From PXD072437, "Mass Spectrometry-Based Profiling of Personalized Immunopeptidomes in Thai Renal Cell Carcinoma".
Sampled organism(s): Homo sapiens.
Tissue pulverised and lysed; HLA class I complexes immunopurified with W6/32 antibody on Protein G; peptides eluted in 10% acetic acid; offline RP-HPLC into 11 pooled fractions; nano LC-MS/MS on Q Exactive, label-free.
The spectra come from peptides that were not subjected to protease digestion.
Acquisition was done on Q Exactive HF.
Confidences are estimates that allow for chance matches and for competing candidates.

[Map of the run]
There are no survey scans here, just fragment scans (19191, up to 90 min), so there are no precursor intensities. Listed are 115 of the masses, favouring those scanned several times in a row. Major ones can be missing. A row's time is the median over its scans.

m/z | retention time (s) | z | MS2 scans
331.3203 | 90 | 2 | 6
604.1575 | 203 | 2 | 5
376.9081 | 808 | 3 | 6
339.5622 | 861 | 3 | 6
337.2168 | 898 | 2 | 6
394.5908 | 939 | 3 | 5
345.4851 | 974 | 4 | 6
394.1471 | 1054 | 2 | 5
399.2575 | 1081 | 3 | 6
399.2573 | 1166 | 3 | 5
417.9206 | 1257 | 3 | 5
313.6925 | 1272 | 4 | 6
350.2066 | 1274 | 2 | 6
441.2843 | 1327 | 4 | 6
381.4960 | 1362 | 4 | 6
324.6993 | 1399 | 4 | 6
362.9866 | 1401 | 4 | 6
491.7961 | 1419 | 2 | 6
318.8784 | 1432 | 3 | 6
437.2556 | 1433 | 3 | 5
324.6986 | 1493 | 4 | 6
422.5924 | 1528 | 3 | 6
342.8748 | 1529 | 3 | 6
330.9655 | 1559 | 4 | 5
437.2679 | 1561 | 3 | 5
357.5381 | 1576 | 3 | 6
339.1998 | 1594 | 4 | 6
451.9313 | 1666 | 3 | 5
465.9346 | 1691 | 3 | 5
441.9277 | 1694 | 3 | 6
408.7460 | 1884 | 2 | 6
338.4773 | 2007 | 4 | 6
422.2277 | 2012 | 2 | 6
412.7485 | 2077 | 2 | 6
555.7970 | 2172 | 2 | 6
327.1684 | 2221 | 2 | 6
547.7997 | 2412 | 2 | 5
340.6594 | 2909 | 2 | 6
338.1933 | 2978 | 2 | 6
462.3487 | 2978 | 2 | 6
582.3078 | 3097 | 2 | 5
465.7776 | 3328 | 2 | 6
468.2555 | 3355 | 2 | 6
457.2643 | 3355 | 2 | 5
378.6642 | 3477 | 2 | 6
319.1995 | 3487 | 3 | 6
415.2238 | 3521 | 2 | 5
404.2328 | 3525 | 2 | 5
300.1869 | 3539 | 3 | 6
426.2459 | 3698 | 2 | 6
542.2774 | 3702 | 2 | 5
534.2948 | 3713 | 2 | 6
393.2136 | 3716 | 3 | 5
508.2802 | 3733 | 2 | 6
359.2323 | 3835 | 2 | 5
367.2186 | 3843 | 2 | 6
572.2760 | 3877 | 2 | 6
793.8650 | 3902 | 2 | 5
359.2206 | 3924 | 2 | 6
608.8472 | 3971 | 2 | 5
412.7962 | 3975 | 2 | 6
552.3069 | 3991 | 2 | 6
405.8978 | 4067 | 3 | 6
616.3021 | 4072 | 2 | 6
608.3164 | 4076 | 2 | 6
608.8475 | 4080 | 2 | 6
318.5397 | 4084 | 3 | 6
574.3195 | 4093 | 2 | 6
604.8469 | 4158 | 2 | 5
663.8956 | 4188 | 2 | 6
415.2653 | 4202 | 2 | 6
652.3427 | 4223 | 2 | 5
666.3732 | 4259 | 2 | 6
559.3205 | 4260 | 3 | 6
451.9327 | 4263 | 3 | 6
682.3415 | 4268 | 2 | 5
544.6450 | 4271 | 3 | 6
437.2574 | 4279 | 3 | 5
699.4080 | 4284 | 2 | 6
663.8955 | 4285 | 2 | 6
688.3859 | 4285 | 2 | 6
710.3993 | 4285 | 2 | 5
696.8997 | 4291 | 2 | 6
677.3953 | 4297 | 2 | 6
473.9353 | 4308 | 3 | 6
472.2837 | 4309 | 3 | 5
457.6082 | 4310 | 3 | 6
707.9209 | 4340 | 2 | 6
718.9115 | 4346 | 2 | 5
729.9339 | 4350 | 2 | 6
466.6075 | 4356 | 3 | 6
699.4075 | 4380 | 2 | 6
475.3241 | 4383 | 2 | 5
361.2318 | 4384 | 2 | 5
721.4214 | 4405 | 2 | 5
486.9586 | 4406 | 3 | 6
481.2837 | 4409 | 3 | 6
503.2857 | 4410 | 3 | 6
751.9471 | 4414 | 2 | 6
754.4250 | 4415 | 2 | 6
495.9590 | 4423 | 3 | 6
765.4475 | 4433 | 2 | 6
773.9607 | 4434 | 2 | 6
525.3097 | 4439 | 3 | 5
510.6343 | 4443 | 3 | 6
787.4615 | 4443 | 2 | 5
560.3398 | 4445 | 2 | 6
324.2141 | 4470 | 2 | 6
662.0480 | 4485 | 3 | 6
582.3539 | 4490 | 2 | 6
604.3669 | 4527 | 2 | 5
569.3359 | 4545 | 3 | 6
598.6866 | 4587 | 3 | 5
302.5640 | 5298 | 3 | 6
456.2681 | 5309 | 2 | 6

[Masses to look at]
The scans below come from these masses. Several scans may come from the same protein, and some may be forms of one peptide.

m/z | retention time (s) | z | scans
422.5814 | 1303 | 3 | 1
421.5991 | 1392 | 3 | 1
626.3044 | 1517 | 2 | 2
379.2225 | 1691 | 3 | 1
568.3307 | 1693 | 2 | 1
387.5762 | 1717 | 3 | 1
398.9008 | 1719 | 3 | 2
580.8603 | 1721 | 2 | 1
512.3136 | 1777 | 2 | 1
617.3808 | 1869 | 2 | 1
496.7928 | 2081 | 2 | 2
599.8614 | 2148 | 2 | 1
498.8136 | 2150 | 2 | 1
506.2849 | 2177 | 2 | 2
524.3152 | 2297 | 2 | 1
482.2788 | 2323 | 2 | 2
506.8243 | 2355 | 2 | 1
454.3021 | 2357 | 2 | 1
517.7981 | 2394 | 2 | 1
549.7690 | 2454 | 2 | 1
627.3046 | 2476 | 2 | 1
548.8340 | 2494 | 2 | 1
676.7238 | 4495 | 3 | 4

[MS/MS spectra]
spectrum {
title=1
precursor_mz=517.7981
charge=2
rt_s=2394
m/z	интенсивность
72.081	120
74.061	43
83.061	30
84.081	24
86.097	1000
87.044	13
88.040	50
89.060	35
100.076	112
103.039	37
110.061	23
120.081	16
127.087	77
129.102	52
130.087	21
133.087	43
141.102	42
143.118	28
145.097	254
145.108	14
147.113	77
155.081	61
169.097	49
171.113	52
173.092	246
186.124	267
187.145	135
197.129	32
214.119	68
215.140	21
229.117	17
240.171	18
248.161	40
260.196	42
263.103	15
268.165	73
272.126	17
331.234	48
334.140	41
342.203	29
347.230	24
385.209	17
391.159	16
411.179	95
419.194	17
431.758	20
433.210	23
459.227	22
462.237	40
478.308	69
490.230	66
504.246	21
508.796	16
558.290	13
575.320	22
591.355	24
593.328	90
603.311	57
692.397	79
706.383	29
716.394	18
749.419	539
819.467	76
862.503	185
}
Assignment: ATIGVDFALK - 99%
Explained peaks: V immonium (72.081) | T immonium (74.061) | K-NH3 immonium (84.081) | L/I immonium (86.097) | D immonium (88.040) | F immonium (120.081) | y1-H2O+ (129.102) | y1-NH3+ (130.087) | int(IG-CO) (143.118) | a2+ (145.097) | y1+ (147.113) | b2-H2O+ (155.081) | int(IG) (171.113) | b2+ (173.092) | int(TI-CO) (187.145) | int(TI-H2O) (197.129) | int(TI) (215.140) | y2+ (260.196) | int(DF) (263.103) | b3-H2O+ (268.165) | int(GVD) (272.126) | y3+ (331.234) | int(DFA) (334.140) | int(IGVD) (385.209) | int(GVDF) (419.194) | y8++ (431.758) | int(VDFA) (433.210) | prec-H2O++ (508.796) | y5-H2O+ (575.320) | y5+ (593.328) | y6+ (692.397) | y7+ (749.419) | y8+ (862.503)

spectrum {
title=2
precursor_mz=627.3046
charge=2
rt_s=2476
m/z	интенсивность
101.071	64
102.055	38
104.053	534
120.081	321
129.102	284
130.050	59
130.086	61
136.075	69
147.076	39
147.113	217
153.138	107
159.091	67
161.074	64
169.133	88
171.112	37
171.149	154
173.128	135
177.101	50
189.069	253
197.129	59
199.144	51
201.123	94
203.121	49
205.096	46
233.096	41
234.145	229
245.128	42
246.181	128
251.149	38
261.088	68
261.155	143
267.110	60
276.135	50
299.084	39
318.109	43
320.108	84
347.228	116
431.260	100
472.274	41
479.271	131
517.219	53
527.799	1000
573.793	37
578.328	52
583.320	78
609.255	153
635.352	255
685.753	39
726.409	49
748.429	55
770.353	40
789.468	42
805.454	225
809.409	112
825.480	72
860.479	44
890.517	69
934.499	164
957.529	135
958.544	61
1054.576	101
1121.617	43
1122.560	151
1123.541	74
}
Assignment: MGMEGIGFGINK - 99%
Explained peaks: E immonium (102.055) | M immonium (104.053) | F immonium (120.081) | y1-H2O+ (129.102) | y1-NH3+ (130.086) | y1+ (147.113) | a2+ (161.074) | b2+ (189.069) | y2+ (261.155) | int(GME) (318.109) | b3+ (320.108) | y4+ (431.260) | y5+ (578.328) | y6+ (635.352) | y7+ (748.429) | y8+ (805.454) | y9+ (934.499) | y11+ (1122.560)

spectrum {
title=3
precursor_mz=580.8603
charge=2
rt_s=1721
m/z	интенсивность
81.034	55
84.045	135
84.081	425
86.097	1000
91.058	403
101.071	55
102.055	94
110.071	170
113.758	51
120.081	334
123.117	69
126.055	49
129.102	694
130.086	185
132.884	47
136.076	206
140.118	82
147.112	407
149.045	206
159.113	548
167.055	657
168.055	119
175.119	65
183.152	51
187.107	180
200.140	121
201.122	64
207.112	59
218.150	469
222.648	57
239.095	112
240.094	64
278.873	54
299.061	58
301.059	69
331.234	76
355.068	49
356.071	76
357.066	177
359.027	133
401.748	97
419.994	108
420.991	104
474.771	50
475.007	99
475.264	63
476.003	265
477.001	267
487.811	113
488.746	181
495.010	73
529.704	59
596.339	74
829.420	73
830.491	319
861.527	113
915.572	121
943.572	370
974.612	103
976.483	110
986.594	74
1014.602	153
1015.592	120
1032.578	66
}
Assignment: SVINRFLIAK - 95%
Explained peaks: K-NH3 immonium (84.081) | L/I immonium (86.097) | F immonium (120.081) | y1-H2O+ (129.102) | y1-NH3+ (130.086) | y1+ (147.112) | a2+ (159.113) | b2+ (187.107) | y2-H2O+ (200.140) | y2-NH3+ (201.122) | y2+ (218.150) | y3+ (331.234) | y8++ (487.811) | b7+ (830.491) | y7+ (861.527) | a8+ (915.572) | b8+ (943.572) | y8+ (974.612) | b9+ (1014.602)

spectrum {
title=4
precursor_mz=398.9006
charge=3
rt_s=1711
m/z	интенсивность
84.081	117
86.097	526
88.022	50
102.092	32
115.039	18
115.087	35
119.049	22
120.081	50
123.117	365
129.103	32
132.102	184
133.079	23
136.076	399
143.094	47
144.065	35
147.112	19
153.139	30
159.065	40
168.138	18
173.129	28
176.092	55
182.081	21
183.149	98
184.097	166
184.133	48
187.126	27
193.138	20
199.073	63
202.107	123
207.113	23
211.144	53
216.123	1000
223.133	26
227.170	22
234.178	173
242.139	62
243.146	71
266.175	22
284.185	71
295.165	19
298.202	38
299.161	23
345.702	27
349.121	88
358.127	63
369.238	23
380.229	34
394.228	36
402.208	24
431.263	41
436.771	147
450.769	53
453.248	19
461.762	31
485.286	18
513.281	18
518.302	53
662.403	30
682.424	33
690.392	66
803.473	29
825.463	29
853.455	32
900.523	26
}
Assignment: RIKEYPLYI - 85%
Explained peaks: K-NH3 immonium (84.081) | L/I immonium (86.097) | y1+ (132.102) | Y immonium (136.076) | y2+ (295.165) | b5++ (345.702) | b6++ (394.228) | b7++ (450.769) | a5+ (662.403) | b5+ (690.392) | b7+ (900.523)

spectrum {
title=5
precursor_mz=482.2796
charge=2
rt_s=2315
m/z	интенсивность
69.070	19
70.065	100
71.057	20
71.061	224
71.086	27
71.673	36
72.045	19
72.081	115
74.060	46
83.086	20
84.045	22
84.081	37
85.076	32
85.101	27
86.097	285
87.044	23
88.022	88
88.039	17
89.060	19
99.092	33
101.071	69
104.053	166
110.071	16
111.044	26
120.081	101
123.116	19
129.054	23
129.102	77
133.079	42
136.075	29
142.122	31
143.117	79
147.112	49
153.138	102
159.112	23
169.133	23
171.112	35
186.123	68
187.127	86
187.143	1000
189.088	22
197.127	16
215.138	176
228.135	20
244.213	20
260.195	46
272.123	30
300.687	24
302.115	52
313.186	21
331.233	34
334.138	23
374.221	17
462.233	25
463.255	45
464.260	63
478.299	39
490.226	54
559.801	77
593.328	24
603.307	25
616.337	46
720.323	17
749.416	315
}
Relative to scan 1, this peptide measures about 71.04 Da lighter. The peaks in common include that scan's y1+, y2+, y3+, y5+ and y7+.
Assignment: TIGVDFALK - 99%
Explained peaks: V immonium (72.081) | a1+ (74.060) | K-NH3 immonium (84.081) | L/I immonium (86.097) | D immonium (88.039) | F immonium (120.081) | y1-H2O+ (129.102) | int(IG-CO) (143.117) | y1+ (147.112) | int(IG) (171.112) | a2+ (187.143) | b2-H2O+ (197.127) | b2+ (215.138) | y2+ (260.195) | int(GVD) (272.123) | y3+ (331.233) | int(DFA) (334.138) | y4+ (478.299) | y5+ (593.328) | y7+ (749.416)

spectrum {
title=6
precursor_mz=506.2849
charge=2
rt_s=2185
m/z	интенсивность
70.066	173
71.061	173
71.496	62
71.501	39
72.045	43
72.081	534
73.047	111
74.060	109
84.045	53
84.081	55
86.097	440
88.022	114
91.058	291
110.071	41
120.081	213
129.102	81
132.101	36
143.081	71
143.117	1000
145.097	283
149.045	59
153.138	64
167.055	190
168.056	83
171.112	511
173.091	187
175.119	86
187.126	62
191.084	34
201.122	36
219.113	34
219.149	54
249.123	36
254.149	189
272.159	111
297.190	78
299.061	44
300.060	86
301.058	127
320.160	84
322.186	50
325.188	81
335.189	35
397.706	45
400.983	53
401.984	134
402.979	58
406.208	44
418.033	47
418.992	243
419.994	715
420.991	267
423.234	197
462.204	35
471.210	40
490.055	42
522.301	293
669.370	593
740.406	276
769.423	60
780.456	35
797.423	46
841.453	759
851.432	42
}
Assignment: AVTAFVTFR - 99%
Explained peaks: V immonium (72.081) | T immonium (74.060) | F immonium (120.081) | a2+ (143.117) | int(TA-CO) (145.097) | b2+ (171.112) | int(TA) (173.091) | y1+ (175.119) | int(VT) (201.122) | int(AF) (219.113) | int(TF) (249.123) | b3-H2O+ (254.149) | b3+ (272.159) | int(TAF) (320.160) | y2+ (322.186) | b4-H2O+ (325.188) | y5++ (335.189) | y3-NH3+ (406.208) | y3+ (423.234) | y4+ (522.301) | y5+ (669.370) | y6+ (740.406) | y7+ (841.453)

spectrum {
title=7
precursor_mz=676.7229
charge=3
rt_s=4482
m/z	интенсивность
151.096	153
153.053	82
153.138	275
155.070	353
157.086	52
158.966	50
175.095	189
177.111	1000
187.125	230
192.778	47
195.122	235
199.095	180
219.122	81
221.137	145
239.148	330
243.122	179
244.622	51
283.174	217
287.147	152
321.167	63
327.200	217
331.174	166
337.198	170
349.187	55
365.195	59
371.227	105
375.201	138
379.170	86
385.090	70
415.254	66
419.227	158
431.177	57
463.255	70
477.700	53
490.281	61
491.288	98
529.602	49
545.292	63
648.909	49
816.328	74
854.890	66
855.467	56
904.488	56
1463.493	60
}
Assignment: unassigned

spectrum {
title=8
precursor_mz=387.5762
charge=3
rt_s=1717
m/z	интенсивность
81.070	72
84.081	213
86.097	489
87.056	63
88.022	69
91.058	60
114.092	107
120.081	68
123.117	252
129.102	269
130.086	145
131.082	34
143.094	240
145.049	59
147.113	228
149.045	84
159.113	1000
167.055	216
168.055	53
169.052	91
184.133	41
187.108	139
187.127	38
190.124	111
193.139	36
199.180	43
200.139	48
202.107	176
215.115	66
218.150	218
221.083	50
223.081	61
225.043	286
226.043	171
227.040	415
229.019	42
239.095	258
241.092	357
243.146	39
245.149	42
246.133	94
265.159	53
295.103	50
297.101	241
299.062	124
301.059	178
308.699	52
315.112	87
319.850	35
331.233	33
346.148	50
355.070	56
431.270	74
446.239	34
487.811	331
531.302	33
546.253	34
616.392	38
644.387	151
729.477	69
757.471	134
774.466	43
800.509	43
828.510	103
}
The same neutral mass as scan 3, in a different charge state and at about the same time. The peaks in common include that scan's b2+, y1+, y2+, y3+ and y8++.
Assignment: SVINRFLIAK - 99%
Explained peaks: K-NH3 immonium (84.081) | L/I immonium (86.097) | N immonium (87.056) | F immonium (120.081) | y1-H2O+ (129.102) | y1-NH3+ (130.086) | y1+ (147.113) | a2+ (159.113) | b2+ (187.108) | y2-H2O+ (200.139) | y2+ (218.150) | y3+ (331.233) | y7++ (431.270) | y8++ (487.811) | int(INRF) (531.302)

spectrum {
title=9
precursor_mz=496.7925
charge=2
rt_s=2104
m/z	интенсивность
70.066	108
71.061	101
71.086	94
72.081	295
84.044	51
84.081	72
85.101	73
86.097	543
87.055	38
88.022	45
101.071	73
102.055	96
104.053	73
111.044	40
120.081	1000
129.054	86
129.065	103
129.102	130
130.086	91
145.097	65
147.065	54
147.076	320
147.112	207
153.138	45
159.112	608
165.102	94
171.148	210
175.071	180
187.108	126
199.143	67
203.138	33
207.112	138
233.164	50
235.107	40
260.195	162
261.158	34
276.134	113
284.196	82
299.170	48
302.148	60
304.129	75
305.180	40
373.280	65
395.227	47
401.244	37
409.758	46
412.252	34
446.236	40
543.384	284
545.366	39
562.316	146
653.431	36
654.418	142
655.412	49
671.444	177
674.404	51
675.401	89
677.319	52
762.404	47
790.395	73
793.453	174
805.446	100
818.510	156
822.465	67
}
Assignment: SSFQGLILK - 99%
Explained peaks: Q-NH3 immonium (84.044) | K-NH3 immonium (84.081) | L/I immonium (86.097) | Q immonium (101.071) | F immonium (120.081) | y1-H2O+ (129.102) | y1-NH3+ (130.086) | a2+ (147.076) | y1+ (147.112) | b2+ (175.071) | int(SF-CO) (207.112) | int(SF) (235.107) | y2+ (260.195) | int(FQ) (276.134) | int(GLI) (284.196) | int(QGL) (299.170) | b3-H2O+ (304.129) | y3+ (373.280) | y7-NH3++ (401.244) | y7++ (409.758) | int(QGLI) (412.252) | int(FQGL) (446.236) | y5+ (543.384) | y6-NH3+ (654.418) | y6+ (671.444) | y7+ (818.510)

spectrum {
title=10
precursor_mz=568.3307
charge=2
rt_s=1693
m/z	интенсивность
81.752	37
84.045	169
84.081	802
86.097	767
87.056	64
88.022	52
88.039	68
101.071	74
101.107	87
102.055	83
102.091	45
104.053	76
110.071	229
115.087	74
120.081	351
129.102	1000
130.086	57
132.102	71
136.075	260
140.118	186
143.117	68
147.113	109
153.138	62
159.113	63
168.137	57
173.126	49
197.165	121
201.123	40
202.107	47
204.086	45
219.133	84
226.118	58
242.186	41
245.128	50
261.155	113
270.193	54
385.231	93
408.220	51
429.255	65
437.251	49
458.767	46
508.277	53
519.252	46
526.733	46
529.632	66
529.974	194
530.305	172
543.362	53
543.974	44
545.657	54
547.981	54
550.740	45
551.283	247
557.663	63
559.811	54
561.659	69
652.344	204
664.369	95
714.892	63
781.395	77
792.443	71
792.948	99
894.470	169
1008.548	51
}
Assignment: KLIEPFFNK - 99%
Explained peaks: E-H2O immonium (84.045) | K-NH3 immonium (84.081) | L/I immonium (86.097) | N immonium (87.056) | a1+ (101.107) | E immonium (102.055) | F immonium (120.081) | y1-H2O+ (129.102) | y1-NH3+ (130.086) | y1+ (147.113) | b2+ (242.186) | y2+ (261.155) | y3+ (408.220) | prec-NH3++ (559.811) | y5+ (652.344) | y7+ (894.470)

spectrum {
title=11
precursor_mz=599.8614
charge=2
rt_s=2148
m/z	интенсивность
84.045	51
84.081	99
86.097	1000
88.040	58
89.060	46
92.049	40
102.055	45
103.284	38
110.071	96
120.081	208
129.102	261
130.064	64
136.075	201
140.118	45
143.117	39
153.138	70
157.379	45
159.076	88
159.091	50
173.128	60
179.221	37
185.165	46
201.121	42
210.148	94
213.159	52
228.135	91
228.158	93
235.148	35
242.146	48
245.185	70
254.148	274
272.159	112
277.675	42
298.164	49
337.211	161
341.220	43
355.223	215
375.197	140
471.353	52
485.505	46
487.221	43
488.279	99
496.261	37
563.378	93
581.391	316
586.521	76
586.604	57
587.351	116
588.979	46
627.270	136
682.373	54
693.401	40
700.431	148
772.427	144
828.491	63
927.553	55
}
Assignment: GTIVQIVINNK - 99%
Explained peaks: Q-NH3 immonium (84.045) | K-NH3 immonium (84.081) | L/I immonium (86.097) | y1-H2O+ (129.102) | b2+ (159.076) | b3-H2O+ (254.148) | b3+ (272.159) | int(IVQ) (341.220) | y3+ (375.197) | y4+ (488.279) | y5+ (587.351) | y6+ (700.431) | y7+ (828.491) | y8+ (927.553)

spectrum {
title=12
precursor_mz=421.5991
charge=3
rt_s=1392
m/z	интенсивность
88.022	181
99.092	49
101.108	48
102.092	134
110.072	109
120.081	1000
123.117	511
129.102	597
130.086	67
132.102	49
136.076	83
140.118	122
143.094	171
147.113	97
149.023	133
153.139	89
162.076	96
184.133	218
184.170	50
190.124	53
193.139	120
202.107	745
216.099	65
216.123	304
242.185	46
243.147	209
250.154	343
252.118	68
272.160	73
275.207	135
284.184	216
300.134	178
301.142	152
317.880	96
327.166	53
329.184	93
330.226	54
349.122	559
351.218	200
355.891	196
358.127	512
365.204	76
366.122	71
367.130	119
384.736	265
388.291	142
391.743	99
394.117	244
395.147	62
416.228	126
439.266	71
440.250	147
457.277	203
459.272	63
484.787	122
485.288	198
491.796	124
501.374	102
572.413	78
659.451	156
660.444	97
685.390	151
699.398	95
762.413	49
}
Assignment: KTNLFSALIKK - 99%
Explained peaks: a1+ (101.108) | F immonium (120.081) | y1-H2O+ (129.102) | y1-NH3+ (130.086) | y1+ (147.113) | int(SAL) (272.160) | y2+ (275.207) | b3-NH3+ (327.166) | int(TNL) (329.184) | y6++ (330.226) | y3+ (388.291) | b4-H2O+ (439.266) | b4-NH3+ (440.250) | b4+ (457.277) | y4+ (501.374) | y5+ (572.413) | y6+ (659.451) | b7+ (762.413)

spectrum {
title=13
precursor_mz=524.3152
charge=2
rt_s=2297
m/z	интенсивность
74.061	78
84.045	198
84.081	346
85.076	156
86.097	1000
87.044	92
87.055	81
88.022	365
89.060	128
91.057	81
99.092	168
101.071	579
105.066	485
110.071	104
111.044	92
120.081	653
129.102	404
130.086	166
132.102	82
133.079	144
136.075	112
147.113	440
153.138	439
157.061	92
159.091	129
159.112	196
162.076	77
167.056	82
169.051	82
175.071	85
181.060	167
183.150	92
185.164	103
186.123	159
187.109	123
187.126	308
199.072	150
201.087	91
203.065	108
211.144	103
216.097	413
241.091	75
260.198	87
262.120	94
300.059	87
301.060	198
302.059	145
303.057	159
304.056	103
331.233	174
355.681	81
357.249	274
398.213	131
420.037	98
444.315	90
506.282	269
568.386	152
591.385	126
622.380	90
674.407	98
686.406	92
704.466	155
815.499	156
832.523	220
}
Assignment: SQQLFLALK - 99%
Explained peaks: Q-NH3 immonium (84.045) | K-NH3 immonium (84.081) | L/I immonium (86.097) | Q immonium (101.071) | F immonium (120.081) | y1-H2O+ (129.102) | y1-NH3+ (130.086) | y1+ (147.113) | b2-NH3+ (199.072) | b2+ (216.097) | y2+ (260.198) | y3+ (331.233) | y4+ (444.315) | y5+ (591.385) | y6+ (704.466) | y7-NH3+ (815.499) | y7+ (832.523)

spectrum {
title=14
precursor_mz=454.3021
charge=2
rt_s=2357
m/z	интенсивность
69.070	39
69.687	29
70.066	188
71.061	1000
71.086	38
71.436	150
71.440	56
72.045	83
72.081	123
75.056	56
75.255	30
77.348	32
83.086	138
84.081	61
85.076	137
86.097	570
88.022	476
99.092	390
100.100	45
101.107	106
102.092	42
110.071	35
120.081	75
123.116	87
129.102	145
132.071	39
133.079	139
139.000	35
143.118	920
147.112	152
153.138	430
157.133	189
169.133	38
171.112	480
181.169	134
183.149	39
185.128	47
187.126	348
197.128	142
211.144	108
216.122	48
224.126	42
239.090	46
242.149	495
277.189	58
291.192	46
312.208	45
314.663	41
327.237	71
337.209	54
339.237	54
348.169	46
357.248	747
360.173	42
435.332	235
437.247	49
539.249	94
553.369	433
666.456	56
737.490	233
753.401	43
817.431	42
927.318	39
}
Assignment: GIAIPVPIK - 95%
Explained peaks: P immonium (70.066) | V immonium (72.081) | K-NH3 immonium (84.081) | L/I immonium (86.097) | K immonium (101.107) | y1-H2O+ (129.102) | a2+ (143.118) | y1+ (147.112) | int(IA-CO) (157.133) | int(PV-CO) (169.133) | b2+ (171.112) | int(IP-CO) (183.149) | int(IA) (185.128) | int(PV) (197.128) | int(IP) (211.144) | b3+ (242.149) | y5++ (277.189) | y3-H2O+ (339.237) | y3+ (357.248) | y5+ (553.369) | y6+ (666.456) | y7+ (737.490)

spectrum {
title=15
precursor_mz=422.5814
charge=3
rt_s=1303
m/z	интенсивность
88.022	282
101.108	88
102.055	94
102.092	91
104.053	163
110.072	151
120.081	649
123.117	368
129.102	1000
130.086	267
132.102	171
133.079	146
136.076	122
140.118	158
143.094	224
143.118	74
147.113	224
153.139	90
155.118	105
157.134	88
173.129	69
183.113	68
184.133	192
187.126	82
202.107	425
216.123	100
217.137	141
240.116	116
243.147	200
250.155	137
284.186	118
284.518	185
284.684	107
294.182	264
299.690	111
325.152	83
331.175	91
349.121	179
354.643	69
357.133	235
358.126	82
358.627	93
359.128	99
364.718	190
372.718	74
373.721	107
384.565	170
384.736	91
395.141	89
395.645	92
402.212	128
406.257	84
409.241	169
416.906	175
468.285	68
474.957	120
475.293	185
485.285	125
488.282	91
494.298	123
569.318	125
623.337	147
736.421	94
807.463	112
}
Assignment: KAMKALESIFK - 99%
Explained peaks: a1+ (101.108) | E immonium (102.055) | M immonium (104.053) | F immonium (120.081) | y1-H2O+ (129.102) | y1-NH3+ (130.086) | y1+ (147.113) | b2-NH3+ (183.113) | y2+ (294.182) | b3+ (331.175) | prec-NH3+++ (416.906) | y8++ (468.285) | y4+ (494.298) | y10++ (569.318) | y5+ (623.337) | y6+ (736.421) | y7+ (807.463)

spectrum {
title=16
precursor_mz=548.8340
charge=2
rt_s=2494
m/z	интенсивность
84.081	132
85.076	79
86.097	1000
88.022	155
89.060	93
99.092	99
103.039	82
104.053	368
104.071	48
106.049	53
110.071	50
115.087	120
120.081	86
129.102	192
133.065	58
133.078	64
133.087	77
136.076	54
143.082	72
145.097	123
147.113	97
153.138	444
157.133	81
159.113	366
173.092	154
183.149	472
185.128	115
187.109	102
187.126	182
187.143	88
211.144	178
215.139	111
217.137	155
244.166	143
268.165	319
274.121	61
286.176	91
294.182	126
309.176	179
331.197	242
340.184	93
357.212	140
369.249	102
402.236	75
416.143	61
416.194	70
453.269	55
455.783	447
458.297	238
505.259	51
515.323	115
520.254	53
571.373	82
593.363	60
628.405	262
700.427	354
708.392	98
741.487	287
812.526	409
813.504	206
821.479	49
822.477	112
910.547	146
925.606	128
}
Assignment: SVPIEIPTIK - 99%
Explained peaks: K-NH3 immonium (84.081) | L/I immonium (86.097) | y1-H2O+ (129.102) | y1+ (147.113) | a2+ (159.113) | b2+ (187.109) | int(PIE) (340.184) | int(PIEI) (453.269) | y8++ (455.783) | y4+ (458.297) | y5+ (571.373) | y6+ (700.427) | y7+ (813.504) | y8+ (910.547)

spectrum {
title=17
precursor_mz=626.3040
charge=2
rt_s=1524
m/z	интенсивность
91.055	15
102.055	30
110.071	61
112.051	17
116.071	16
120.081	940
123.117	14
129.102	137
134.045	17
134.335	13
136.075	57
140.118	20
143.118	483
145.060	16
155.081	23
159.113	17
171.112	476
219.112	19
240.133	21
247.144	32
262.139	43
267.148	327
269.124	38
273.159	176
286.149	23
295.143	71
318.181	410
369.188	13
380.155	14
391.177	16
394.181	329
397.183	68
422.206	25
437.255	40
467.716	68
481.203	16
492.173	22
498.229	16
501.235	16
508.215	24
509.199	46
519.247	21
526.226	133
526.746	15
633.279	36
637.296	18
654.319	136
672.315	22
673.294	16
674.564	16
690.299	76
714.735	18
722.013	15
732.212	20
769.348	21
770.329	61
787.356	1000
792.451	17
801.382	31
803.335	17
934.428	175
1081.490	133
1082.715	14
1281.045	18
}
Assignment: AVFFPGNQEKD - 99%
Explained peaks: E immonium (102.055) | F immonium (120.081) | y1+ (134.045) | a2+ (143.118) | int(PG) (155.081) | b2+ (171.112) | int(VF) (247.144) | y2+ (262.139) | int(FF-CO) (267.148) | int(PGN) (269.124) | int(FF) (295.143) | b3+ (318.181) | y3+ (391.177) | y7++ (394.181) | int(PGNQ) (397.183) | y8++ (467.716) | y4-H2O+ (501.235) | int(PGNQE) (526.226) | y5+ (633.279) | int(PGNQEK) (654.319) | y6+ (690.299) | y7-H2O+ (769.348) | y7-NH3+ (770.329) | y7+ (787.356) | y8+ (934.428) | y9+ (1081.490)

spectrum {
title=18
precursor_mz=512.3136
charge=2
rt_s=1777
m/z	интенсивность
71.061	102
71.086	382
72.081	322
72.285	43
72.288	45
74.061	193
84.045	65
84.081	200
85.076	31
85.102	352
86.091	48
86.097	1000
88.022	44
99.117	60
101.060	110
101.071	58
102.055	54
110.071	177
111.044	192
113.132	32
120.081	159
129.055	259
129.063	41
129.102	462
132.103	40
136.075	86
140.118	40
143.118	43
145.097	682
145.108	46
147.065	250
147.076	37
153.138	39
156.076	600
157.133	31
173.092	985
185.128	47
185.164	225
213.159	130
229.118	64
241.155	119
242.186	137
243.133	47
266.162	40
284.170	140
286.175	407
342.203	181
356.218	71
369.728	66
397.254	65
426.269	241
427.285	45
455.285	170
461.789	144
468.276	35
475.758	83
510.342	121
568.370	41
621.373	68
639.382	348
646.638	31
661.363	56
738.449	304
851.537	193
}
Assignment: TALVELLKH - 99%
Explained peaks: V immonium (72.081) | a1+ (74.061) | E-H2O immonium (84.045) | K-NH3 immonium (84.081) | L/I immonium (86.097) | E immonium (102.055) | H immonium (110.071) | a2+ (145.097) | y1+ (156.076) | int(AL-CO) (157.133) | b2+ (173.092) | int(AL) (185.128) | int(LV-CO) (185.164) | int(LV) (213.159) | int(VE) (229.118) | int(LK) (242.186) | int(EL) (243.133) | y2-H2O+ (266.162) | y2+ (284.170) | b3+ (286.175) | int(LVE) (342.203) | int(ELL) (356.218) | y6++ (369.728) | y3+ (397.254) | y7++ (426.269) | int(LVEL) (455.285) | y8++ (461.789) | y4+ (510.342) | y5-H2O+ (621.373) | y5+ (639.382) | y6+ (738.449) | y7+ (851.537)

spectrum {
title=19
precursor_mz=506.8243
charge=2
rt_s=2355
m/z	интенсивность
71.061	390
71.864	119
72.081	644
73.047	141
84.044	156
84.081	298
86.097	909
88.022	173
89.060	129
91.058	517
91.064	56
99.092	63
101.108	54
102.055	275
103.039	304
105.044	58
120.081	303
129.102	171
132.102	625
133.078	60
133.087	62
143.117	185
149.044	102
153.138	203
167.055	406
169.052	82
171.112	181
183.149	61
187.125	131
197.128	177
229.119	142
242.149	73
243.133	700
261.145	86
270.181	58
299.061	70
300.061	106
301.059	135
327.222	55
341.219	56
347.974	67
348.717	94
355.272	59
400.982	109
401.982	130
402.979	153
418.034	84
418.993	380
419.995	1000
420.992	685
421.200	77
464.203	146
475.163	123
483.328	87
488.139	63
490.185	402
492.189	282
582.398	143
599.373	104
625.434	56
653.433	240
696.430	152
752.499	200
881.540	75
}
Assignment: KIIQVAVEL - 98%
Explained peaks: V immonium (72.081) | E-H2O immonium (84.044) | K-NH3 immonium (84.081) | L/I immonium (86.097) | a1+ (101.108) | E immonium (102.055) | y1+ (132.102) | y2-H2O+ (243.133) | y2+ (261.145) | int(VAV) (270.181) | b6++ (327.222) | int(IQV) (341.219) | b3+ (355.272) | b4+ (483.328) | b5+ (582.398) | a6+ (625.434) | b6+ (653.433) | b7+ (752.499) | b8+ (881.540)

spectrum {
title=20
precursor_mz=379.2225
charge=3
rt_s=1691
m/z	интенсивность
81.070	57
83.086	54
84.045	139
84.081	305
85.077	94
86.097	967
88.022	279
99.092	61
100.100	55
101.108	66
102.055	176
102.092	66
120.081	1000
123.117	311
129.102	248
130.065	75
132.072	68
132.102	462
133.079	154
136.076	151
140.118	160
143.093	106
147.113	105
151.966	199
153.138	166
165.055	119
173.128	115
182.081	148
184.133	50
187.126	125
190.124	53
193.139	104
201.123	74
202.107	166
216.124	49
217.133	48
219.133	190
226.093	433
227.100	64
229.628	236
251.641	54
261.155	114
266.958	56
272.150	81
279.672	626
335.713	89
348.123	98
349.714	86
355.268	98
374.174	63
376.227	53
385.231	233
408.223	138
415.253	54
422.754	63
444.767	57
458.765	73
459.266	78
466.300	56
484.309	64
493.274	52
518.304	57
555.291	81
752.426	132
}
Same neutral mass as scan 10, in a different charge state and at about the same time. The peaks in common include scan 10's y1+, y2+ and y3+.
Assignment: KLIEPFFNK - 98%
Explained peaks: E-H2O immonium (84.045) | K-NH3 immonium (84.081) | L/I immonium (86.097) | a1+ (101.108) | E immonium (102.055) | F immonium (120.081) | y1-H2O+ (129.102) | y1+ (147.113) | y2+ (261.155) | b3+ (355.268) | y3+ (408.223) | b4-H2O+ (466.300) | b4+ (484.309) | y4+ (555.291)

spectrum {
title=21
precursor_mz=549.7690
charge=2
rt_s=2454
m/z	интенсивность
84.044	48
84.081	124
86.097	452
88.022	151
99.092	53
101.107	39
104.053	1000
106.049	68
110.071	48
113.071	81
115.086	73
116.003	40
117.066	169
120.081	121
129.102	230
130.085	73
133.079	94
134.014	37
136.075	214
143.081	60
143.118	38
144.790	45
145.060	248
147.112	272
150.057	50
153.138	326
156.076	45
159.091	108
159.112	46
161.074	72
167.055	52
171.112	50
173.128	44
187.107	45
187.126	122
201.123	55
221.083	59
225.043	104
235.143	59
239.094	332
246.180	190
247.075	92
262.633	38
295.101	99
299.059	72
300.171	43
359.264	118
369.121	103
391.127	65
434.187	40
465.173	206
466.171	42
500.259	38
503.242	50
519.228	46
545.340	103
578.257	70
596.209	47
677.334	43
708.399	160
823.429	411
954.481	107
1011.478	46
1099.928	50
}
Assignment: SGMDYWIVK - 99%
Explained peaks: K-NH3 immonium (84.081) | L/I immonium (86.097) | K immonium (101.107) | M immonium (104.053) | a2+ (117.066) | y1-H2O+ (129.102) | y1-NH3+ (130.085) | Y immonium (136.075) | b2+ (145.060) | y1+ (147.112) | W immonium (159.091) | y2+ (246.180) | int(MD) (247.075) | int(WI) (300.171) | y3+ (359.264) | b4+ (391.127) | int(DYW) (465.173) | y4+ (545.340) | int(DYWI) (578.257) | y5+ (708.399) | y6+ (823.429) | y7+ (954.481)

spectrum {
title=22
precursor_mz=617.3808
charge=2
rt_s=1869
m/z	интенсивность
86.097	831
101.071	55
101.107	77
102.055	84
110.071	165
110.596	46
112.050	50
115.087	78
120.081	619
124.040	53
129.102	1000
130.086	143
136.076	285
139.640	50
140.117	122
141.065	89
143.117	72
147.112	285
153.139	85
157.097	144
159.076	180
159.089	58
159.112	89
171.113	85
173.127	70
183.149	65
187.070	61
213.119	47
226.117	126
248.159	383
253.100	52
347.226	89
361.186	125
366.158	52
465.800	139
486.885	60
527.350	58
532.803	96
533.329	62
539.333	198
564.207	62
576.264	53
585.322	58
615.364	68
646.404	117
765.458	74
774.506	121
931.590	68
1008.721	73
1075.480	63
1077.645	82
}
Assignment: GVFGVKISVVTK - 99%
Explained peaks: L/I immonium (86.097) | K immonium (101.107) | F immonium (120.081) | a2+ (129.102) | y1-NH3+ (130.086) | y1+ (147.112) | b2+ (157.097) | y2+ (248.159) | y3+ (347.226) | b4+ (361.186) | y9++ (465.800) | y5+ (533.329) | y10++ (539.333) | y6+ (646.404) | y7+ (774.506) | y10+ (1077.645)

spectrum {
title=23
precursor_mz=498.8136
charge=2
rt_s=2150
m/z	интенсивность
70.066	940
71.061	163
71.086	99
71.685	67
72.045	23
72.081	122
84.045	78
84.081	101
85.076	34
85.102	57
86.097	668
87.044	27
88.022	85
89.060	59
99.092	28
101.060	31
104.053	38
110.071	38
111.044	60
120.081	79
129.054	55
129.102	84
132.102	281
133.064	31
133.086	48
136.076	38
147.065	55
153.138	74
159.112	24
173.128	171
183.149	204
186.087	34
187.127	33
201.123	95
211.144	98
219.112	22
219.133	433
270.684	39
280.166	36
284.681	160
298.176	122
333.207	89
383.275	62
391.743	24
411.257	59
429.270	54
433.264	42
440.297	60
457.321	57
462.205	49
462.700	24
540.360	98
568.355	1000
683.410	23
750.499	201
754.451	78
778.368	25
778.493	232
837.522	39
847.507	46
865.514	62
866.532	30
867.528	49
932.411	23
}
Assignment: RILGQPLSI - 95%
Explained peaks: P immonium (70.066) | Q-NH3 immonium (84.045) | L/I immonium (86.097) | y1+ (132.102) | int(PL-CO) (183.149) | int(GQ) (186.087) | y2-H2O+ (201.123) | int(PL) (211.144) | y2+ (219.133) | int(PLS-H2O) (280.166) | b5++ (284.681) | int(PLS) (298.176) | b6++ (333.207) | b3+ (383.275) | y4-H2O+ (411.257) | y4+ (429.270) | b8++ (433.264) | b4+ (440.297) | a5+ (540.360) | b5+ (568.355) | a7+ (750.499) | b7+ (778.493) | b8-H2O+ (847.507)

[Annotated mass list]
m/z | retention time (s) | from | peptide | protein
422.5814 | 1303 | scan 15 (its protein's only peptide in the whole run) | KAMKALESIFK | DOCK1 (rests on one peptide)
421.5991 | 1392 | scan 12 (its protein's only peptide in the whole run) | KTNLFSALIKK | ABL1 (rests on one peptide)
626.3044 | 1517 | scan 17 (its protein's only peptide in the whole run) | AVFFPGNQEKD | GPNMB (rests on one peptide)
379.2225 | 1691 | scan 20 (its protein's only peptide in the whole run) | KLIEPFFNK | PARN (rests on one peptide)
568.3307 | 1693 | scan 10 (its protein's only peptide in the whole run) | KLIEPFFNK | PARN (rests on one peptide)
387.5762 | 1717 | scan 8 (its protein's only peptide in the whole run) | SVINRFLIAK | CC2D2A (rests on one peptide)
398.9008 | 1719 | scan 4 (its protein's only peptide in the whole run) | RIKEYPLYI | FRMD4A (rests on one peptide)
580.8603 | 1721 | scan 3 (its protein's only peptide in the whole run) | SVINRFLIAK | CC2D2A (rests on one peptide)
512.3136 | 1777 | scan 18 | TALVELLKH | ALB of Bos taurus, a contaminant
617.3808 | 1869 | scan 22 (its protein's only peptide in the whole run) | GVFGVKISVVTK | ABR (rests on one peptide)
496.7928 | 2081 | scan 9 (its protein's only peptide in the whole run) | SSFQGLILK | ZNF354A (rests on one peptide)
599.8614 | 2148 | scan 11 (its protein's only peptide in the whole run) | GTIVQIVINNK | CHRDL1 (rests on one peptide)
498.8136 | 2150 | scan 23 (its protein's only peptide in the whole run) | RILGQPLSI | MRO (rests on one peptide)
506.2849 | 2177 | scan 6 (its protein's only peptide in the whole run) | AVTAFVTFR | RNF121 (rests on one peptide)
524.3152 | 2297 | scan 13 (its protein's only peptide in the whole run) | SQQLFLALK | PRP4K (rests on one peptide)
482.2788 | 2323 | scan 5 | TIGVDFALK | RAB32 (or a close relative)
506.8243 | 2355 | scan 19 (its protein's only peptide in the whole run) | KIIQVAVEL | BCAR3 (rests on one peptide)
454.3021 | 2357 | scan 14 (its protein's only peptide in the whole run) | GIAIPVPIK | HTR2B (rests on one peptide)
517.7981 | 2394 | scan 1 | ATIGVDFALK | RAB32 (or a close relative)
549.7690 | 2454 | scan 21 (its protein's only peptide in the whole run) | SGMDYWIVK | CTSC (rests on one peptide)
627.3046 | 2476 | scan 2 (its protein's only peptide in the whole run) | MGMEGIGFGINK | HNRNPM (rests on one peptide)
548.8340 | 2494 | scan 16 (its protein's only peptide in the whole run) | SVPIEIPTIK | MRPS30 (rests on one peptide)
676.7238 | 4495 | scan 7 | probably an ethoxylated polymer, one of a series with steps of C2H4O | -

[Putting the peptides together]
- Scans 1 and 5: 2 peptides of Ras-related protein Rab-32 (RAB32, Q13637). These scans cover residues 56-65 of its 225 residues. Each could also come from a close relative.